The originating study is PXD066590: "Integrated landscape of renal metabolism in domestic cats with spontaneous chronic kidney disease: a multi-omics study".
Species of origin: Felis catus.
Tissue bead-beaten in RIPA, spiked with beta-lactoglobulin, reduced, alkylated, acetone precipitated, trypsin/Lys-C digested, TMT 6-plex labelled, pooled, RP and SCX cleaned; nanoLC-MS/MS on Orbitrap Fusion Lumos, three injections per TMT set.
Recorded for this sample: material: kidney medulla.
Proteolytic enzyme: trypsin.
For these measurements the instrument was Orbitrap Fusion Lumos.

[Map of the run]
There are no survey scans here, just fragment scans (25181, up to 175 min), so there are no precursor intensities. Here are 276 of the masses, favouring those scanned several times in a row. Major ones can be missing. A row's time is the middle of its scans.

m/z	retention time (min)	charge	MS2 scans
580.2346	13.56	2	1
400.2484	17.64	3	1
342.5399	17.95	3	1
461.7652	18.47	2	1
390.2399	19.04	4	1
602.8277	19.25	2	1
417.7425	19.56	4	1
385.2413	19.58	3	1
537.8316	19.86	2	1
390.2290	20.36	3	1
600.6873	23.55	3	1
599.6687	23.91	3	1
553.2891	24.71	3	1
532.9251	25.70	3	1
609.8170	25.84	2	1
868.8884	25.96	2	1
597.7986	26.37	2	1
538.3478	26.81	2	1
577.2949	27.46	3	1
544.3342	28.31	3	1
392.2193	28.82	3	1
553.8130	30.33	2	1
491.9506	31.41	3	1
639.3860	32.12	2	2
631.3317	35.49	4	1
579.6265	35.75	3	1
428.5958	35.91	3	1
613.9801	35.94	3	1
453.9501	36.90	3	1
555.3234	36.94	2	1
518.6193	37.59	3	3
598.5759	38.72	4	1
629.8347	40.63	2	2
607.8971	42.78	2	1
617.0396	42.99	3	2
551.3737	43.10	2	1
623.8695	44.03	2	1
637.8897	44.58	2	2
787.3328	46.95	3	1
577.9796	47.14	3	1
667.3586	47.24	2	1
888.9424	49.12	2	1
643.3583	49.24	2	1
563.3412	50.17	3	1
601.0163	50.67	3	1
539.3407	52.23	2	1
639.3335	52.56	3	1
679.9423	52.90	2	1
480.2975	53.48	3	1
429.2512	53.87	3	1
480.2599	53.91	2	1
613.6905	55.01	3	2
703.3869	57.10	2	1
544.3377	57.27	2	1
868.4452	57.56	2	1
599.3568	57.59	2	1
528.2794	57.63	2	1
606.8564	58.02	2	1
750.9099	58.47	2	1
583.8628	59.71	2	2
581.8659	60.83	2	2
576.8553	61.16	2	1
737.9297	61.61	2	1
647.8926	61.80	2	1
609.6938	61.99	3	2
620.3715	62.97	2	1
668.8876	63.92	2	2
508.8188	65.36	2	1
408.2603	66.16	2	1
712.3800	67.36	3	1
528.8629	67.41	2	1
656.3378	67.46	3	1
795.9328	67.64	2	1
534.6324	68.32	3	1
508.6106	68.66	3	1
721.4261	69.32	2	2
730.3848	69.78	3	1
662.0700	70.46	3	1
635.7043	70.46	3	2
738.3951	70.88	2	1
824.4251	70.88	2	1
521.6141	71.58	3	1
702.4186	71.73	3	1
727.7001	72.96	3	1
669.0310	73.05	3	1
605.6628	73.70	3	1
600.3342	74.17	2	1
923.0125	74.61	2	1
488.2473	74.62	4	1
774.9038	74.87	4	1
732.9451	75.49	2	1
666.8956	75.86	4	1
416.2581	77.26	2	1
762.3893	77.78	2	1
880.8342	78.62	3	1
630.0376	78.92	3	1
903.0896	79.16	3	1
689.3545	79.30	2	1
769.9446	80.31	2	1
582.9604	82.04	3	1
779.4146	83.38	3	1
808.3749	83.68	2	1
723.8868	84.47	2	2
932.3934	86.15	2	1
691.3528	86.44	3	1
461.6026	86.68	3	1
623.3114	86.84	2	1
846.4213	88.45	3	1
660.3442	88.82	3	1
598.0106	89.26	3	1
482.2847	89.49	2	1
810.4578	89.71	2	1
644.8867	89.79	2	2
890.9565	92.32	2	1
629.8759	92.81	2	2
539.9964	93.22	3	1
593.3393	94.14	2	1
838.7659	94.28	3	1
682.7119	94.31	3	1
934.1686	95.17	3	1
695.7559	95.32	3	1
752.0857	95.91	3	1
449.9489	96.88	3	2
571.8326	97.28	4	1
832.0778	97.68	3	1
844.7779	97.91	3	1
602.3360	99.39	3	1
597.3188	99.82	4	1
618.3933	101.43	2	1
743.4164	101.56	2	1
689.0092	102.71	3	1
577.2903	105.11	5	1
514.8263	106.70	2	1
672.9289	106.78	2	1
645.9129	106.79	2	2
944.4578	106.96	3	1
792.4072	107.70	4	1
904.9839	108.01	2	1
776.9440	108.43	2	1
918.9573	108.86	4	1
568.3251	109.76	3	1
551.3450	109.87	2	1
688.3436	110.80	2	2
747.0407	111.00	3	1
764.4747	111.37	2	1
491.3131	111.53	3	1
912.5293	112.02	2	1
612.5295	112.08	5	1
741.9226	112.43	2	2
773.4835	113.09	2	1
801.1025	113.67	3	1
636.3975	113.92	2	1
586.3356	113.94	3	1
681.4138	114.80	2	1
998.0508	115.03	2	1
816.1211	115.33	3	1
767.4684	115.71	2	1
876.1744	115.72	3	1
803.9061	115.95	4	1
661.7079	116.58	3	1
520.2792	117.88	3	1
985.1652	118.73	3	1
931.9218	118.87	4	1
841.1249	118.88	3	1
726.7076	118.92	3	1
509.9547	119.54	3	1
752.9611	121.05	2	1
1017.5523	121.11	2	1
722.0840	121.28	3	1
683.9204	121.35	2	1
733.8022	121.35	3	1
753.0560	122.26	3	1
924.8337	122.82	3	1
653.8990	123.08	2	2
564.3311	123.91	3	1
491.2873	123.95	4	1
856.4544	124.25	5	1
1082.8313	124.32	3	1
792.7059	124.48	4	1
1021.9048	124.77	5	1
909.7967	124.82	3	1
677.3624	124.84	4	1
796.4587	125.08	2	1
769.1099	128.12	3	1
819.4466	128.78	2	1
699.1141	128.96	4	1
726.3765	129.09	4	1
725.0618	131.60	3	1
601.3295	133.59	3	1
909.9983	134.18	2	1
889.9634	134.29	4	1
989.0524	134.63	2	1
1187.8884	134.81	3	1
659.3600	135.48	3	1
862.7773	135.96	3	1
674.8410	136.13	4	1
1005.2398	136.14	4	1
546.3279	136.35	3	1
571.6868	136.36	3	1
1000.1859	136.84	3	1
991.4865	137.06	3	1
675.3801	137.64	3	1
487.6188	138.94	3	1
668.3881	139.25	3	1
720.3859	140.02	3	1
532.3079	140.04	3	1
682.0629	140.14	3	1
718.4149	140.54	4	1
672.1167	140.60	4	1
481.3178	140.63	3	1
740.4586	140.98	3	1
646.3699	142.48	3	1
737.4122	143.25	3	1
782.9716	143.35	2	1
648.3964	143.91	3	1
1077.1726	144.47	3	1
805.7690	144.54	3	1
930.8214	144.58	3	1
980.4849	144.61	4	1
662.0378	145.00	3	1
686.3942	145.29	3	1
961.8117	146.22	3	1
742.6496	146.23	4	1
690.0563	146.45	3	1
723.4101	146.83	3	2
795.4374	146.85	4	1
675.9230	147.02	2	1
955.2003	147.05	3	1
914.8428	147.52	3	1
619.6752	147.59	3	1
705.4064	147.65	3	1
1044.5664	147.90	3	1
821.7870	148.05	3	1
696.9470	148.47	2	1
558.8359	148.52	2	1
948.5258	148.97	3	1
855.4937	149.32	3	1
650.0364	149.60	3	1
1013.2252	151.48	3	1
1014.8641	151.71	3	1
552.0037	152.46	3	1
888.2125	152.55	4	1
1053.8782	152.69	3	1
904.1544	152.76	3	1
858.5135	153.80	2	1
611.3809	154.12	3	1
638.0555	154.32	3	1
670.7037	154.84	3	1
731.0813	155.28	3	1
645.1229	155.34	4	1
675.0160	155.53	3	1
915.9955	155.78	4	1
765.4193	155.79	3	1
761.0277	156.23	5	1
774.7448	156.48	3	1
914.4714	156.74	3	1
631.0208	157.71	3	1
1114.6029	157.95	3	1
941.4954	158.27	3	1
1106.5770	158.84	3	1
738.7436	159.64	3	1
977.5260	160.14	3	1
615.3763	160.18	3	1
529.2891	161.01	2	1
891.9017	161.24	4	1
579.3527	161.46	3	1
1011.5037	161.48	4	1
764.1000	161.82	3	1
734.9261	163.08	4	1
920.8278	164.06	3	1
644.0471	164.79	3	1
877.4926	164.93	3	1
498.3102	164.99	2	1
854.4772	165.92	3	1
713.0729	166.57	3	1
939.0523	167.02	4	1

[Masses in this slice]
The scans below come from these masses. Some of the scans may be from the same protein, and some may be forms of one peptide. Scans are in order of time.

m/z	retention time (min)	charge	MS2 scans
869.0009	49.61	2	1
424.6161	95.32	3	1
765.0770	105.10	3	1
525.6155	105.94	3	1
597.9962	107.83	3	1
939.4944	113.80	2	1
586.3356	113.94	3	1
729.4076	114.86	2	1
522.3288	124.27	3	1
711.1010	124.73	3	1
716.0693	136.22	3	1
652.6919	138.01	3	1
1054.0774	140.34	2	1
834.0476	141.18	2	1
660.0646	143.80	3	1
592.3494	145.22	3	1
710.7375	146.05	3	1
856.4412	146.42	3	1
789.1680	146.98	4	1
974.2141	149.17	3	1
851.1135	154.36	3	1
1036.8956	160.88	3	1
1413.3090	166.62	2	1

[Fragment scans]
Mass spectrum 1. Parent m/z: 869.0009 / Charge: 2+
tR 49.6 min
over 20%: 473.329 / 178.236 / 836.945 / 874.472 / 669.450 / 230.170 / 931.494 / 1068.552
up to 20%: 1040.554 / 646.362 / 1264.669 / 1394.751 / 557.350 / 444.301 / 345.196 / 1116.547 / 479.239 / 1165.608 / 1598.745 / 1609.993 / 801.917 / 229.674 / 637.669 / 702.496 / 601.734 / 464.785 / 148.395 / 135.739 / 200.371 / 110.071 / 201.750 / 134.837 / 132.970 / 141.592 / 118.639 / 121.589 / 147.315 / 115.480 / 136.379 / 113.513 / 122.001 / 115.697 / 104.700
Best candidate: (tmt)-ITSDLDGHPVPK(tmt)
Estimated confidence: 99%
Source protein: Transketolase (TKT, A0ABI7YVR3)
Peak identities:
473.33: y2
669.45: y4
1394.75: y11
444.30: b2
646.36: b4
874.47: b6
931.49: b7
1068.55: b8
1165.61: b9
1264.67: b10
1040.55: a8
110.07: imm(H)
230.17: cleaved tag

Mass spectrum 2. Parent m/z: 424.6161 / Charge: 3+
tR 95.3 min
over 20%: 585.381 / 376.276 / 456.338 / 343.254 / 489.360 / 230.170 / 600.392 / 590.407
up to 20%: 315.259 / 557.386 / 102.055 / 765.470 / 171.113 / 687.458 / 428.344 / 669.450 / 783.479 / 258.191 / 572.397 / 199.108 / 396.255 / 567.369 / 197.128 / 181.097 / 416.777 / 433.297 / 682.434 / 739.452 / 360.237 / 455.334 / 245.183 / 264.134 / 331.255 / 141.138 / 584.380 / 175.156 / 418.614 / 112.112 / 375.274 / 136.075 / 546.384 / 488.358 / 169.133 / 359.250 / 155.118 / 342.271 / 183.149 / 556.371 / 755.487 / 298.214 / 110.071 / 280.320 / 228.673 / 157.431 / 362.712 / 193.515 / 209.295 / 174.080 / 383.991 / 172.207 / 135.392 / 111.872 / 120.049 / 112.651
Best candidate: (tmt)-ILEPTLK(tmt)
Estimated confidence: 98%
Source protein: Vitamin D-binding protein (GC, A0ABI7XRM3)
Peak identities:
376.28: y1
489.36: y2
245.18: y2^2
590.41: y3
687.46: y4
343.25: b1
456.34: b2
585.38: b3
682.43: b4
783.48: b5
359.25: y1-17
572.40: y3-18
669.45: y4-18
567.37: b3-18
765.47: b5-18
315.26: a1
428.34: a2
557.39: a3
755.49: a5
418.61: precursor-18^3
171.11: internal PT-28
181.10: internal PT-18
199.11: internal PT
102.06: imm(E)
230.17: cleaved tag

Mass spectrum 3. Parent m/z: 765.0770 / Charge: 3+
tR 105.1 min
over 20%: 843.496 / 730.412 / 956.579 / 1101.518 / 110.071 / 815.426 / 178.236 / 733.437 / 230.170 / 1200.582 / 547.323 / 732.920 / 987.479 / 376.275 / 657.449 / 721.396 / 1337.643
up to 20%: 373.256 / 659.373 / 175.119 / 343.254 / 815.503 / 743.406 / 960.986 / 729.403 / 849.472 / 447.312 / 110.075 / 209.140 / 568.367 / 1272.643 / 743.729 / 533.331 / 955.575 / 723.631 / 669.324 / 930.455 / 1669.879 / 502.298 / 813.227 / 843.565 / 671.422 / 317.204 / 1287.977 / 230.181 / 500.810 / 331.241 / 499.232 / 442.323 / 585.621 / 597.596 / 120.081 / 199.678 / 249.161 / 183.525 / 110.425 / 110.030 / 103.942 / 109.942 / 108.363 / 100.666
Best candidate: (tmt)-LVGC(cam)AIIHVNGDSPEEVVR
Estimated confidence: 99%
Source protein: 2-oxoadipate dehydrogenase complex component E1 (DHTKD1, A0ABI7Y358)
Peak identities:
175.12: y1
373.26: y3
502.30: y4
815.43: y7
930.46: y8
987.48: y9
1101.52: y10
1200.58: y11
1337.64: y12
669.32: y12^2
343.25: b1
442.32: b2
659.37: b4
730.41: b5
843.50: b6
956.58: b7
547.32: b8^2
960.99: b16^2
815.50: a6
110.07: imm(H)
230.17: cleaved tag

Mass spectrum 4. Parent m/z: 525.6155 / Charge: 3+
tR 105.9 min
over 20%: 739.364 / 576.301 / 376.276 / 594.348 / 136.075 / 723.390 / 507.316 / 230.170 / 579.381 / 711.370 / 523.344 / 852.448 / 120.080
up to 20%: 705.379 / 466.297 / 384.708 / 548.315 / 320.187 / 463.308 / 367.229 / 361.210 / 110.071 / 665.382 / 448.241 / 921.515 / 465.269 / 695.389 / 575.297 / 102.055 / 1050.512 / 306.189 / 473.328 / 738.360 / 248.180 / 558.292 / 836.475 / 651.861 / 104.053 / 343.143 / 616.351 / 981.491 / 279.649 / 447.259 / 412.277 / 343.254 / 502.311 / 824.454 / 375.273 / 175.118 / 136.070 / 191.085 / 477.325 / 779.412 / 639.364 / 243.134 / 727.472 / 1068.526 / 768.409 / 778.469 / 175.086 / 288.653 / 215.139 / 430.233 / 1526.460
Best candidate: (tmt)-MSQYLESMK(tmt)
Estimated confidence: 99%
Source protein: NADH-cytochrome b5 reductase (CYB5R3, A0A1W7GKK0)
Peak identities:
376.28: y1
507.32: y2
594.35: y3
723.39: y4
836.48: y5
361.21: b1
448.24: b2
576.30: b3
739.36: b4
852.45: b5
981.49: b6
1068.53: b7
705.38: y4-18
430.23: b2-18
558.29: b3-18
1050.51: b7-18
711.37: a4
824.45: a5
215.14: internal LE-28
243.13: internal LE
102.06: imm(E)
104.05: imm(M)
136.08: imm(Y)
230.17: cleaved tag

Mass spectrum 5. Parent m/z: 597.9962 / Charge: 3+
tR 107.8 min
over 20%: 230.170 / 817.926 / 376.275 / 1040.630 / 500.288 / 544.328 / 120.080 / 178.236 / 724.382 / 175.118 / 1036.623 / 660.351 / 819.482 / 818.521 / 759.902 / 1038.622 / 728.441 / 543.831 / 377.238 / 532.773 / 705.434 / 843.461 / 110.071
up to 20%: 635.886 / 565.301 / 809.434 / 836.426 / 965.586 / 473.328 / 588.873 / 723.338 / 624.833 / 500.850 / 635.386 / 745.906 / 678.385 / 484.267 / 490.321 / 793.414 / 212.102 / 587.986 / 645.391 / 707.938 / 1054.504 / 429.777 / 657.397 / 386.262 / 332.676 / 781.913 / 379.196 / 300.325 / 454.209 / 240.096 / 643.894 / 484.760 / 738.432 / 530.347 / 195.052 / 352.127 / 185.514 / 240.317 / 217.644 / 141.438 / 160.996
Best candidate: (tmt)-MFGIDRDAIAQAVR
Estimated confidence: 98%
Source protein: Transketolase (TKT, A0ABI7YVR3)
Peak identities:
175.12: y1
657.40: y6
728.44: y7
843.46: y8
500.29: y9^2
565.30: b3
678.39: b4
793.41: b5
532.77: b7^2
624.83: b9^2
660.35: b10^2
724.38: b11^2
759.90: b12^2
809.43: b13^2
120.08: imm(F)
230.17: cleaved tag

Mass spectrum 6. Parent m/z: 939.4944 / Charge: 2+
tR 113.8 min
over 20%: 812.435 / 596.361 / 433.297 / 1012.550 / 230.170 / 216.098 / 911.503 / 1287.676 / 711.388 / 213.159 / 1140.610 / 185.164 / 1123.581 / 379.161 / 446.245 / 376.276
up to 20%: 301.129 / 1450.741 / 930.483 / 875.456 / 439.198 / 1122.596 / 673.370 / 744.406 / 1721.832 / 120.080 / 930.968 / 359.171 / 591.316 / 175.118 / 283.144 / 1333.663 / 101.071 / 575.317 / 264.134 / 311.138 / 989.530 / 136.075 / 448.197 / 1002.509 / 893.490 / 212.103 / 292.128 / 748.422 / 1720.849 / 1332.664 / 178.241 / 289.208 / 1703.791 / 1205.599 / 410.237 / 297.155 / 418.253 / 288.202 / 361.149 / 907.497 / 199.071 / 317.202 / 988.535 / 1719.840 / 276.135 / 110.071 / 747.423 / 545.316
Best candidate: LVSQYFQTVTDYGK(tmt)
Estimated confidence: 99%
Source protein: Apolipoprotein A-II (APOA2, A0ABI7XX38)
Peak identities:
376.28: y1
433.30: y2
596.36: y3
711.39: y4
812.44: y5
911.50: y6
1012.55: y7
1140.61: y8
1287.68: y9
1450.74: y10
213.16: b2
591.32: b5
893.49: y6-18
1122.60: y8-18
1123.58: y8-17
410.24: b4-18
185.16: a2
930.48: precursor-18^2
216.10: internal SQ
264.13: internal QY-28
276.14: internal FQ
283.14: internal YF-28
292.13: internal QY
311.14: internal YF
361.15: internal SQY-18
379.16: internal SQY
439.20: internal QYF
101.07: imm(Q)
120.08: imm(F)
136.08: imm(Y)
230.17: cleaved tag

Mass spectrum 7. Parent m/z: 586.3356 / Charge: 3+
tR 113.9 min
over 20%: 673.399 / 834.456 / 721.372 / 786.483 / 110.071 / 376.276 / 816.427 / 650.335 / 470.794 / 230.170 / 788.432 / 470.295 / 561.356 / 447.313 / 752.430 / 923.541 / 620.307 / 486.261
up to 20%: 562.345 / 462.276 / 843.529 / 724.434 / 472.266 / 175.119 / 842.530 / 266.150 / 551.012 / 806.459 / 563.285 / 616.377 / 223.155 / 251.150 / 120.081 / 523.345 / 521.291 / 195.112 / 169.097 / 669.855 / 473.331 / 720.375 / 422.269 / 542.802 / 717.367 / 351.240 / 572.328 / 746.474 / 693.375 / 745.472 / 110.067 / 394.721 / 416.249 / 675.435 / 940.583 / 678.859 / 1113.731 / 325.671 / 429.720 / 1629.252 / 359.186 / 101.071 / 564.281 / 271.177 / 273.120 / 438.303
Best candidate: (tmt)-YQEALHLGSQLLR
Estimated confidence: 99%
Source protein: PCI domain-containing protein (PSMD11, A0ABI7XZ17)
Peak identities:
175.12: y1
616.38: y5
673.40: y6
786.48: y7
923.54: y8
462.28: y8^2
521.29: b2
650.34: b3
721.37: b4
834.46: b5
486.26: b6^2
542.80: b7^2
678.86: b10^2
271.18: y2-17
669.86: b10-18^2
693.38: a4
806.46: a5
223.16: internal LH-28
251.15: internal LH
273.12: internal GSQ
101.07: imm(Q)
110.07: imm(H)
230.17: cleaved tag

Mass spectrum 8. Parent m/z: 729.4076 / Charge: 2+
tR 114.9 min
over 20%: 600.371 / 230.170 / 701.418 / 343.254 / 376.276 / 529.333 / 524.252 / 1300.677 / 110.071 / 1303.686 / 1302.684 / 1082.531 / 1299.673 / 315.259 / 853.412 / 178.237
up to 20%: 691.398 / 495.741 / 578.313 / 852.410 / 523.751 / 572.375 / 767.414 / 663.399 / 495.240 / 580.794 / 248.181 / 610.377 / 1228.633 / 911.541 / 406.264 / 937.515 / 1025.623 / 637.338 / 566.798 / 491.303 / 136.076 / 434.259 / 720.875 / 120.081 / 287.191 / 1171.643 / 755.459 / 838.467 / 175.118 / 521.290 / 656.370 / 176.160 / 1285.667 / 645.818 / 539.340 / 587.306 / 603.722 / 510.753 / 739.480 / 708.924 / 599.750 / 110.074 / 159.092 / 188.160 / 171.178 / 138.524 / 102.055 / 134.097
Best candidate: (tmt)-GFSGIFEDK(tmt)
Estimated confidence: 99%
Source protein: Platelet-derived growth factor receptor beta (PDGFRB, A0ABI7YSN9)
Peak identities:
376.28: y1
491.30: y2
767.41: y4
937.52: y6
287.19: b1
434.26: b2
521.29: b3
578.31: b4
691.40: b5
838.47: b6
1082.53: b8
406.26: a2
663.40: a5
102.06: imm(E)
120.08: imm(F)
230.17: cleaved tag

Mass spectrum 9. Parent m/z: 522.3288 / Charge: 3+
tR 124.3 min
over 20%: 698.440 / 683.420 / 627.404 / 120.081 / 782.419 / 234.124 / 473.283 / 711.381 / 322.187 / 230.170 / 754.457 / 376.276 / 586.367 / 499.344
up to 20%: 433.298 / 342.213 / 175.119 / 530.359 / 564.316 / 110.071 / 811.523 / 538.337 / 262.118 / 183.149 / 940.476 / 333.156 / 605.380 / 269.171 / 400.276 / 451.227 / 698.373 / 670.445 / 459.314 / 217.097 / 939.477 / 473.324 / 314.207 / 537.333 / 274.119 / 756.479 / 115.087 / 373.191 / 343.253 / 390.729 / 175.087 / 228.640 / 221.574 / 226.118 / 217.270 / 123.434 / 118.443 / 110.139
Best candidate: (tmt)-VVAAGALAPLGQLR
Estimated confidence: 98%
Source protein: Ig-like domain-containing protein (ISLR, A0ABI7ZFK8)
Peak identities:
175.12: y1
473.28: y4
586.37: y5
683.42: y6
342.21: y6^2
754.46: y7
499.34: b3
627.40: b5
698.44: b6
811.52: b7
670.45: a6
230.17: cleaved tag

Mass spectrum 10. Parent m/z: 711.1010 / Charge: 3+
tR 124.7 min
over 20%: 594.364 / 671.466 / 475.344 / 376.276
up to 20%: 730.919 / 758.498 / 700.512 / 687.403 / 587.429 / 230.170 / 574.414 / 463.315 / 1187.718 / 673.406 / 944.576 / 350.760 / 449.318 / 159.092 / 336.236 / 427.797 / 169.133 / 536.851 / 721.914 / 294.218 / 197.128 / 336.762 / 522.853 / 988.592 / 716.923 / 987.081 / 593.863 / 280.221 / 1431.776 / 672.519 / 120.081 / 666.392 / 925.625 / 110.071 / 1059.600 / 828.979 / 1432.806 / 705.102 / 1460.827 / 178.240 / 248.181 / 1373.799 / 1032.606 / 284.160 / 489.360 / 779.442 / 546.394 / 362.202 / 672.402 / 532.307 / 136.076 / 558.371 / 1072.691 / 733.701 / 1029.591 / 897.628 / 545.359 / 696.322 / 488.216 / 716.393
Best candidate: (tmt)-K(tmt)IPGAFDWSPVVK(tmt)
Estimated confidence: 99%
Source protein: Nicotinamide N-methyltransferase (NNMT, A0ABI7ZDY4)
Peak identities:
376.28: y1
475.34: y2
574.41: y3
671.47: y4
336.24: y4^2
758.50: y5
944.58: y6
1059.60: y7
1431.78: y11
716.39: y11^2
587.43: b1
294.22: b1^2
700.51: b2
350.76: b2^2
427.80: b4^2
925.63: b5
463.32: b5^2
1072.69: b6
536.85: b6^2
1187.72: b7
594.36: b7^2
1373.80: b8
687.40: b8^2
1460.83: b9
730.92: b9^2
779.44: b10^2
828.98: b11^2
721.91: b9-18^2
672.52: a2
897.63: a5
705.10: precursor-18^3
169.13: internal PV-28
197.13: internal PV
284.16: internal SPV
488.22: internal PGAFD
120.08: imm(F)
159.09: imm(W)
230.17: cleaved tag

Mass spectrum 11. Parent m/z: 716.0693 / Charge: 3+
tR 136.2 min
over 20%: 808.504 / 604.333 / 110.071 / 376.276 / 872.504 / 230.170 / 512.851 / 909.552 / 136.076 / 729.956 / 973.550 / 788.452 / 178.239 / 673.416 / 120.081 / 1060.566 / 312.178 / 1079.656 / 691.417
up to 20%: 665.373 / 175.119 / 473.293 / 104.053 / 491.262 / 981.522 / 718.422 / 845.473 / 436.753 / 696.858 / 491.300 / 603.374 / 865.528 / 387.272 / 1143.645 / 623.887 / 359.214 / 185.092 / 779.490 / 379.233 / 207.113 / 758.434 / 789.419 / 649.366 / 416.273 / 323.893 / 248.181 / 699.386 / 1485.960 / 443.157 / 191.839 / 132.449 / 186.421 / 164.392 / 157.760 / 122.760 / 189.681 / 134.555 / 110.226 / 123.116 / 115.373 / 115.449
Best candidate: (tmt)-SVGMIAGGTGITPM(ox)LQVIR
Estimated confidence: 99%
Source protein: NADH-cytochrome b5 reductase (CYB5R3, A0A1W7GKK0)
Peak identities:
175.12: y1
387.27: y3
872.50: y7
436.75: y7^2
973.55: y8
1143.65: y10
416.27: b2
473.29: b3
604.33: b4
788.45: b6
845.47: b7
1060.57: b10
808.50: y7-64
909.55: y8-64
1079.66: y10-64
104.05: imm(M)
230.17: cleaved tag

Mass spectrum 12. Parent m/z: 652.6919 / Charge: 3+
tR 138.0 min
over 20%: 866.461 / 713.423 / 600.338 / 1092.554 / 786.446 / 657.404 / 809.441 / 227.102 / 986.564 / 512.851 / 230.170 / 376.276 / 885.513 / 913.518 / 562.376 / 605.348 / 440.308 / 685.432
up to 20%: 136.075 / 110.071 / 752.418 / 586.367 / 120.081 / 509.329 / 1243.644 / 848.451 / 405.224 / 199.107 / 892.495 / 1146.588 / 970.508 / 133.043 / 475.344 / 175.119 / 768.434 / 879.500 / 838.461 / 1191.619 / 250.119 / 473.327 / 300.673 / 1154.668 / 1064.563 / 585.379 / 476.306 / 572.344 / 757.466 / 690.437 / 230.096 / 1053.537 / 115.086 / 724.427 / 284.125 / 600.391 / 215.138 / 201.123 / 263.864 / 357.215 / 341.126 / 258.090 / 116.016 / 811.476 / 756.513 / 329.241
Best candidate: (tmt)-PIC(cam)LPC(cam)TVEANLALR
Estimated confidence: 99%
Source protein: Complement C2 (C2, A0ABI7YSI3)
Peak identities:
175.12: y1
586.37: y5
657.40: y6
786.45: y7
885.51: y8
986.56: y9
1146.59: y10
1243.64: y11
440.31: b2
600.34: b3
713.42: b4
970.51: b6
768.43: y7-18
1053.54: b7-18
572.34: a3
133.04: imm(C(cam))
230.17: cleaved tag

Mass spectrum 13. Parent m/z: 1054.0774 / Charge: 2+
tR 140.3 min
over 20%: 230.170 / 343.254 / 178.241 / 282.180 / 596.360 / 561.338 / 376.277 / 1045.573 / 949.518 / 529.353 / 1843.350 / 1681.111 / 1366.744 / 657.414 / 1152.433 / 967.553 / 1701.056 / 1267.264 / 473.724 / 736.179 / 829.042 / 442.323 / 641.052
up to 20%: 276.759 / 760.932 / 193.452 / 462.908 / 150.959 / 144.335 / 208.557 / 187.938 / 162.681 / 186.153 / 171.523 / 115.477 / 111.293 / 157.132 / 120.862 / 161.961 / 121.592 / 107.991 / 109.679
Relative to scan 6, this peptide measures about 229.17 Da heavier. Shared peaks include scan 6's y1 and y3. Shifted by that mass: that scan's b2 to 442.32.
Best candidate: (tmt)-LVSQYFQTVTDYGK(tmt)
Estimated confidence: 99%
Source protein: Apolipoprotein A-II (APOA2, A0ABI7XX38)
Peak identities:
376.28: y1
596.36: y3
343.25: b1
442.32: b2
529.35: b3
657.41: b4
967.55: b6
1045.57: precursor-17^2
230.17: cleaved tag

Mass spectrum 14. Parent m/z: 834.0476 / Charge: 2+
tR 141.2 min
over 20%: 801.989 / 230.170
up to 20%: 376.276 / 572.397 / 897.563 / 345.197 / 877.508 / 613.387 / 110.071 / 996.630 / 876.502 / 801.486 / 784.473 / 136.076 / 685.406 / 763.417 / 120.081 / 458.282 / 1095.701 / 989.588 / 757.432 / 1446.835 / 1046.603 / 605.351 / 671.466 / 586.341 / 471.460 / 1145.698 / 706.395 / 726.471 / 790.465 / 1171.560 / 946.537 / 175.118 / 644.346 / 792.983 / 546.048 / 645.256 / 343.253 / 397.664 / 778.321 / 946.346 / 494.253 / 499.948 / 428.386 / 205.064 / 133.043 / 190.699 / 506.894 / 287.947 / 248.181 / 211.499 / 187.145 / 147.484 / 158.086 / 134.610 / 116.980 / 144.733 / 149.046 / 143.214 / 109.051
Best candidate: (tmt)-IENVVLVVPVK(tmt)
Estimated confidence: 99%
Source protein: X-prolyl aminopeptidase 1 (XPNPEP1, A0ABI7W044)
Peak identities:
376.28: y1
572.40: y3
671.47: y4
343.25: b1
586.34: b3
685.41: b4
784.47: b5
897.56: b6
996.63: b7
1095.70: b8
230.17: cleaved tag

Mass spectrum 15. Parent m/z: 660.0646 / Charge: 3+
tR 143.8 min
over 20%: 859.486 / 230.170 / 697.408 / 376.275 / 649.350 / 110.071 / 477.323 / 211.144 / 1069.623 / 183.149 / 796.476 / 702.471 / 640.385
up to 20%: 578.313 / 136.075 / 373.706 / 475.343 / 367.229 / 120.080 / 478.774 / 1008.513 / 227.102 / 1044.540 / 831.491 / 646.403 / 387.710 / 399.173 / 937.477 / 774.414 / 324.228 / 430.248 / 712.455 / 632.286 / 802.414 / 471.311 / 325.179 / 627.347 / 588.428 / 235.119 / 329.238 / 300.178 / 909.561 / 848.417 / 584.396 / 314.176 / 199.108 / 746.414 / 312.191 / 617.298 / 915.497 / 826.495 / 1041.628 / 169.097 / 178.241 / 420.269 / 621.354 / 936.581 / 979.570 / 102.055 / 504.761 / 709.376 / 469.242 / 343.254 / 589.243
Best candidate: (tmt)-YGQAPLPLLVGYTK(tmt)
Estimated confidence: 99%
Source protein: Vitamin D-binding protein (GC, A0ABI7XRM3)
Peak identities:
376.28: y1
477.32: y2
640.39: y3
697.41: y4
796.48: y5
909.56: y6
578.31: b3
649.35: b4
859.49: b6
1069.62: b8
621.35: a4
831.49: a6
1041.63: a8
169.10: internal AP
183.15: internal PL-28
211.14: internal PL
324.23: internal LPL
136.08: imm(Y)
230.17: cleaved tag

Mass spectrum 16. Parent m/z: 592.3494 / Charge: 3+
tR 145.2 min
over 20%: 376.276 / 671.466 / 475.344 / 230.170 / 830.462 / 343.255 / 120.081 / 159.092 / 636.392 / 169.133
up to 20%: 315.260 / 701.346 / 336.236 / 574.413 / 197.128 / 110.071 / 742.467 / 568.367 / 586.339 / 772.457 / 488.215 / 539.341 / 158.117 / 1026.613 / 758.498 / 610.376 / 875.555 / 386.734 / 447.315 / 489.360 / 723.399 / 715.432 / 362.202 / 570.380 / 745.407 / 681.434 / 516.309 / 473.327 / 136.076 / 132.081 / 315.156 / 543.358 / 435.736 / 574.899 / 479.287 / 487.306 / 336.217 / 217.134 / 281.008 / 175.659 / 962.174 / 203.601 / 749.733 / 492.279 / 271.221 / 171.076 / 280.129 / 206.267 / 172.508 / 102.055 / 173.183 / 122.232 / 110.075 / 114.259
Best candidate: (tmt)-IPGAFDWSPVVK(tmt) picked at isotope +1
Estimated confidence: 99%
Source protein: Nicotinamide N-methyltransferase (NNMT, A0ABI7ZDY4)
Peak identities:
376.28: y1
475.34: y2
574.41: y3
671.47: y4
336.24: y4^2
758.50: y5
343.26: b1
568.37: b4
715.43: b5
830.46: b6
315.26: a1
586.34: precursor-17^3
169.13: internal PV-28
197.13: internal PV
488.22: internal PGAFD
120.08: imm(F)
159.09: imm(W)
230.17: cleaved tag

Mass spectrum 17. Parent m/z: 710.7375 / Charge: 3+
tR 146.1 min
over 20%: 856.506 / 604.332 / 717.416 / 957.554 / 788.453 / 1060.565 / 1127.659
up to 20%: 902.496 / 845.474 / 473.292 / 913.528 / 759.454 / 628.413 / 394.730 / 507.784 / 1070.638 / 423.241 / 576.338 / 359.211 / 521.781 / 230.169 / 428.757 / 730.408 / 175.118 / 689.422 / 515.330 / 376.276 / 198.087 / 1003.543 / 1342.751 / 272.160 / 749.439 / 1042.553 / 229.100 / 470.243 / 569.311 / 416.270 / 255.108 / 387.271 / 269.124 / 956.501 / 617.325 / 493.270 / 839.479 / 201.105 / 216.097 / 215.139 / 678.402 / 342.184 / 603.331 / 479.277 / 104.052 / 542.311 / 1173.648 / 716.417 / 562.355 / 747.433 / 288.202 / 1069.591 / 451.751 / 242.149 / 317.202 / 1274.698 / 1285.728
Compared with scan 11, the neutral mass is about 16.00 Da lighter. Shared peaks include scan 11's b2, b3, b4, b6, b7, b10, y1 and y3. Shifted by that mass, divided by the ion's charge: scan 11's y7 to 856.51, y7^2 to 428.76, y8 to 957.55, y10 to 1127.66.
Best candidate: (tmt)-SVGMIAGGTGITPMLQVIR
Estimated confidence: 99%
Source protein: NADH-cytochrome b5 reductase (CYB5R3, A0A1W7GKK0)
Peak identities:
175.12: y1
288.20: y2
387.27: y3
515.33: y4
628.41: y5
759.45: y6
856.51: y7
428.76: y7^2
957.55: y8
479.28: y8^2
1070.64: y9
1127.66: y10
1285.73: y12
1342.75: y13
317.20: b1
416.27: b2
473.29: b3
604.33: b4
717.42: b5
788.45: b6
845.47: b7
902.50: b8
1003.54: b9
1060.57: b10
1173.65: b11
1274.70: b12
839.48: y7-17
1042.55: b10-18
576.34: a4
689.42: a5
198.09: internal GGT-18
201.11: internal PM-28
215.14: internal IT
216.10: internal GGT
229.10: internal PM
242.15: internal LQ
272.16: internal TGI
342.18: internal PML
470.24: internal PMLQ
569.31: internal PMLQV
104.05: imm(M)
230.17: cleaved tag

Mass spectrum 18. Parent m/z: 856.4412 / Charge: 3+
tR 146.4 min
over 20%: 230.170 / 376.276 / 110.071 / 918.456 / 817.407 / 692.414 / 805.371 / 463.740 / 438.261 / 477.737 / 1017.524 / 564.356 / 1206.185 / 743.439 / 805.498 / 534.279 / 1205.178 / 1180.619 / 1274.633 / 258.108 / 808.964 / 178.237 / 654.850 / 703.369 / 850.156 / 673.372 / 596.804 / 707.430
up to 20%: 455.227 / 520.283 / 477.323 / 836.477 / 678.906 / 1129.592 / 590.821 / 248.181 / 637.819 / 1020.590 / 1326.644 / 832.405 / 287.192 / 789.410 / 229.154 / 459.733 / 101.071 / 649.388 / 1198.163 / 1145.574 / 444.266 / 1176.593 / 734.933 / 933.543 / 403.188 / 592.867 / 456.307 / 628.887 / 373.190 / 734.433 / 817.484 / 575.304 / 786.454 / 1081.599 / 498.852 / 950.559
Best candidate: (tmt)-NM(ox)ADQIVQEIC(cam)SQIQSTK(tmt)
Estimated confidence: 99%
Source protein: Transketolase (TKT, A0ABI7YVR3)
Peak identities:
376.28: y1
477.32: y2
564.36: y3
692.41: y4
805.50: y5
1020.59: y7
1180.62: y8
805.37: b5
918.46: b6
1017.52: b7
1145.57: b8
1274.63: b9
703.37: y10-17^2
101.07: imm(Q)
230.17: cleaved tag

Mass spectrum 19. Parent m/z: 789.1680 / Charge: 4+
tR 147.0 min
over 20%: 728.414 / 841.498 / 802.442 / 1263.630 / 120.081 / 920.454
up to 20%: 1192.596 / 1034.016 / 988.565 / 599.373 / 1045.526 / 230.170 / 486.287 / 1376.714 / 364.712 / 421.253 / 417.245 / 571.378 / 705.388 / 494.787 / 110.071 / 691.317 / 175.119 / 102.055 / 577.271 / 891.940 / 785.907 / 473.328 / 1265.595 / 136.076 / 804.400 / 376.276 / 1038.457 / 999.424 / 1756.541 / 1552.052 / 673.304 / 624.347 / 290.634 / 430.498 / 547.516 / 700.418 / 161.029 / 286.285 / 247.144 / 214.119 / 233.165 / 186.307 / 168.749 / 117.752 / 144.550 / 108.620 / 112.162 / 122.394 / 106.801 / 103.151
Best candidate: (tmt)-AAGGIELFVGGIGPDGHIAFNEPGSSLVSR
Estimated confidence: 99%
Source protein: Glucosamine-6-phosphate isomerase (GNPDA1, A0ABI8AI95)
Peak identities:
175.12: y1
705.39: y7
802.44: y8
1045.53: y10
1192.60: y11
1263.63: y12
1376.71: y13
785.91: y15^2
891.94: y17^2
920.45: y18^2
1034.02: y21^2
486.29: b4
599.37: b5
728.41: b6
841.50: b7
988.57: b8
571.38: a5
700.42: a6
214.12: internal VGG
247.14: internal FV
102.06: imm(E)
110.07: imm(H)
120.08: imm(F)
230.17: cleaved tag

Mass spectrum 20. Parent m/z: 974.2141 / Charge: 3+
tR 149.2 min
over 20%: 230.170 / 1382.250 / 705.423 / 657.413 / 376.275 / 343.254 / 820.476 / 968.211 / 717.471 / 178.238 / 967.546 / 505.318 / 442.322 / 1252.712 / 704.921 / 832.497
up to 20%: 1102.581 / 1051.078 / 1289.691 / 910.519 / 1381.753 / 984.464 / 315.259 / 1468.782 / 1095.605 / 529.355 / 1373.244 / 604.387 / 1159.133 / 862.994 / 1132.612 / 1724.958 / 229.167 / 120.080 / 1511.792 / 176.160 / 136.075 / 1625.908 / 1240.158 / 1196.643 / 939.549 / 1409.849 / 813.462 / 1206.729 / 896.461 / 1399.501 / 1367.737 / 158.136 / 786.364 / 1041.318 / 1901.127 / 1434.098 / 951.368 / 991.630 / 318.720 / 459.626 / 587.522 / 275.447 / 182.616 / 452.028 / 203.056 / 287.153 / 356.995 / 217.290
Against scan 13, the neutral mass is about 813.48 Da heavier. The peaks in common include scan 13's b1, b2, b3, b4, b6 and y1. Shifted by that mass: that scan's y3 to 1409.85 (y8 here).
Best candidate: (tmt)-LVSQYFQTVTDYGK(tmt)DLVEK(tmt)
Estimated confidence: 99%
Source protein: Apolipoprotein A-II (APOA2, A0ABI7XX38)
Peak identities:
376.28: y1
505.32: y2
604.39: y3
717.47: y4
832.50: y5
1409.85: y8
705.42: y8^2
1625.91: y10
813.46: y10^2
862.99: y11^2
1051.08: y14^2
1132.61: y15^2
1240.16: y17^2
1289.69: y18^2
343.25: b1
442.32: b2
529.36: b3
657.41: b4
820.48: b5
967.55: b6
1095.61: b7
1196.64: b8
1511.79: b11
1102.58: b15^2
1159.13: b16^2
315.26: a1
939.55: a6
968.21: precursor-18^3
120.08: imm(F)
136.08: imm(Y)
230.17: cleaved tag

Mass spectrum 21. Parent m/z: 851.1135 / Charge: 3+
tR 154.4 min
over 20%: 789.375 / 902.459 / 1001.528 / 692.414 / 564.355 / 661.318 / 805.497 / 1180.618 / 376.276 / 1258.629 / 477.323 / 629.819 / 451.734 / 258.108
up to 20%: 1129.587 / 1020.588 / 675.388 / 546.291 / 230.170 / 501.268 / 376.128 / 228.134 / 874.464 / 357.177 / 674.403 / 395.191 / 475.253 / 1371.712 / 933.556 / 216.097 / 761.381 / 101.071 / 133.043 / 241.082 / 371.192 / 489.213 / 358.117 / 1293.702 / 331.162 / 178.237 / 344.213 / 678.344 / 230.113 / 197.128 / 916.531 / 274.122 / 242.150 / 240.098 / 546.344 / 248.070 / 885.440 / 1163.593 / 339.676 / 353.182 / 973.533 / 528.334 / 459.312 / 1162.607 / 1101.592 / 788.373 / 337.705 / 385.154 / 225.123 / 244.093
Against scan 18, the neutral mass is about 15.98 Da lighter. Shared peaks include scan 18's y1, y2, y3, y4, y5, y7 and y8. Moved by the same mass: that scan's b5 to 789.38, b6 to 902.46, b7 to 1001.53, b8 to 1129.59, b9 to 1258.63.
Best candidate: (tmt)-NMADQIVQEIC(cam)SQIQSTK(tmt)
Estimated confidence: 99%
Source protein: Transketolase (TKT, A0ABI7YVR3)
Peak identities:
376.28: y1
477.32: y2
564.36: y3
692.41: y4
805.50: y5
933.56: y6
1020.59: y7
1180.62: y8
1293.70: y9
344.21: b1
475.25: b2
546.29: b3
661.32: b4
789.38: b5
902.46: b6
1001.53: b7
1129.59: b8
1258.63: b9
1371.71: b10
459.31: y2-18
546.34: y3-18
674.40: y4-18
675.39: y4-17
337.71: y4-18^2
916.53: y6-17
1162.61: y8-18
1163.59: y8-17
885.44: b6-17
761.38: a5
874.46: a6
973.53: a7
1101.59: a8
216.10: internal SQ
228.13: internal VQ
230.11: internal QE-28
240.10: internal QE-18
242.15: internal QI
244.09: internal DQ
248.07: internal C(cam)S
258.11: internal QE
274.12: internal IC(cam)
353.18: internal QEI-18
357.18: internal DQI
358.12: internal C(cam)SQ-18
371.19: internal QEI
376.13: internal C(cam)SQ
489.21: internal IC(cam)SQ
101.07: imm(Q)
133.04: imm(C(cam))
230.17: cleaved tag

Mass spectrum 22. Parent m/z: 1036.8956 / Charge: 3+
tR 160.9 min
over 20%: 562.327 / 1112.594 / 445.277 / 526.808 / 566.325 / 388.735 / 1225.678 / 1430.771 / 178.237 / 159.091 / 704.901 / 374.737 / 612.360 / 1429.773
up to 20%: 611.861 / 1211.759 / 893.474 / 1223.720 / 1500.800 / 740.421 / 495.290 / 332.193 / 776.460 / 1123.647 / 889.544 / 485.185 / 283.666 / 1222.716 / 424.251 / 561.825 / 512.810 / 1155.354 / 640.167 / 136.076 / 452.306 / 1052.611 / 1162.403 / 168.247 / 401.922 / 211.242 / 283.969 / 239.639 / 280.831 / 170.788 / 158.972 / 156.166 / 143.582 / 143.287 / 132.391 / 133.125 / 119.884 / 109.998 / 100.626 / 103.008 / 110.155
Best candidate: (tmt)-GHAAPILYAVWAEAGFLPEEELLNLR
Estimated confidence: 99%
Source protein: Transketolase (TKT, A0ABI7YVR3)
Peak identities:
1112.59: y9
1225.68: y10
1429.77: y12
1500.80: y13
424.25: b2
495.29: b3
566.33: b4
283.67: b4^2
332.19: b5^2
776.46: b6
388.74: b6^2
889.54: b7
445.28: b7^2
1052.61: b8
526.81: b8^2
1123.65: b9
562.33: b9^2
1222.72: b10
611.86: b10^2
704.90: b11^2
740.42: b12^2
485.19: internal PEEE
136.08: imm(Y)
159.09: imm(W)
612.36: b10^2 M+1
1223.72: b10 M+1

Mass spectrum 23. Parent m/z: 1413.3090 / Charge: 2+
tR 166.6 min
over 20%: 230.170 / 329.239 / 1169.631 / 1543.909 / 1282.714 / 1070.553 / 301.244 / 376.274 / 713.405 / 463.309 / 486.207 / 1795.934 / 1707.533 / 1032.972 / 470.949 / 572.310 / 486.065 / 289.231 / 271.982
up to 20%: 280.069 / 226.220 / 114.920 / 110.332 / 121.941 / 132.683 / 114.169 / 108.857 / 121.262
Best candidate: (tmt)-VPTADLEDVLPLAEEITTILSK(tmt)
Estimated confidence: 90%
Source protein: Vitamin D-binding protein (GC, A0ABI7XRM3)
Peak identities:
376.27: y1
463.31: y2
1543.91: y12
329.24: b1
713.41: b5
1070.55: b8
1169.63: b9
1282.71: b10
301.24: a1
230.17: cleaved tag

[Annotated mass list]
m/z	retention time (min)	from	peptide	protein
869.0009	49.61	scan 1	(tmt)-ITSDLDGHPVPK(tmt)	TKT
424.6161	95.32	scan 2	(tmt)-ILEPTLK(tmt)	Vitamin D-binding protein (A0ABI7XRM3)
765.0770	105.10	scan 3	(tmt)-LVGC(cam)AIIHVNGDSPEEVVR	DHTKD1
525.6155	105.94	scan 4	(tmt)-MSQYLESMK(tmt)	CYB5R3
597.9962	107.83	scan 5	(tmt)-MFGIDRDAIAQAVR	TKT
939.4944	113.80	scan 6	LVSQYFQTVTDYGK(tmt)	APOA2
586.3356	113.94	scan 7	(tmt)-YQEALHLGSQLLR	PSMD11
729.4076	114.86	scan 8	(tmt)-GFSGIFEDK(tmt)	PDGFRB
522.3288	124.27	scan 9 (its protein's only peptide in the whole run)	(tmt)-VVAAGALAPLGQLR	ISLR (rests on one peptide)
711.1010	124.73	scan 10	(tmt)-K(tmt)IPGAFDWSPVVK(tmt)	NNMT
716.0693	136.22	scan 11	(tmt)-SVGMIAGGTGITPM(ox)LQVIR	CYB5R3
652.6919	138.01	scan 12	(tmt)-PIC(cam)LPC(cam)TVEANLALR	Complement C2 (A0ABI7YSI3)
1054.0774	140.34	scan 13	(tmt)-LVSQYFQTVTDYGK(tmt)	APOA2
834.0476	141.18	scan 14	(tmt)-IENVVLVVPVK(tmt)	XPNPEP1
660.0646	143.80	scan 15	(tmt)-YGQAPLPLLVGYTK(tmt)	Vitamin D-binding protein (A0ABI7XRM3)
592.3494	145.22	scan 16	(tmt)-IPGAFDWSPVVK(tmt) picked at isotope +1	NNMT
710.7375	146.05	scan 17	(tmt)-SVGMIAGGTGITPMLQVIR	CYB5R3
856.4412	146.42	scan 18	(tmt)-NM(ox)ADQIVQEIC(cam)SQIQSTK(tmt)	TKT
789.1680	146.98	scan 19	(tmt)-AAGGIELFVGGIGPDGHIAFNEPGSSLVSR	GNPDA1
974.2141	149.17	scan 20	(tmt)-LVSQYFQTVTDYGK(tmt)DLVEK(tmt)	APOA2
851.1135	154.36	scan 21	(tmt)-NMADQIVQEIC(cam)SQIQSTK(tmt)	TKT
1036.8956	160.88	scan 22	(tmt)-GHAAPILYAVWAEAGFLPEEELLNLR	TKT
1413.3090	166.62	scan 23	(tmt)-VPTADLEDVLPLAEEITTILSK(tmt)	Vitamin D-binding protein (A0ABI7XRM3)

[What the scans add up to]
- Scans 1, 5, 18, 21 and 22: 4 peptides of Transketolase (TKT, A0ABI7YVR3). These scans cover residues 76-101, 103-114, 328-345 and 667-680 of its 686 residues.
- Scans 2, 15 and 23: 3 peptides of Vitamin D-binding protein (GC, A0ABI7XRM3). These scans cover residues 167-180, 243-264 and 364-370 of its 474 residues.
- Scans 4, 11 and 17: 2 peptides of NADH-cytochrome b5 reductase (CYB5R3, A0A1W7GKK0). These scans cover residues 104-112 and 151-169 of its 278 residues.
- Scans 6, 13 and 20: 2 peptides of Apolipoprotein A-II (APOA2, A0ABI7XX38). These scans cover residues 33-51 of its 82 residues.
- Scans 10 and 16: 2 peptides of Nicotinamide N-methyltransferase (NNMT, A0ABI7ZDY4). These scans cover residues 99-111 of its 263 residues.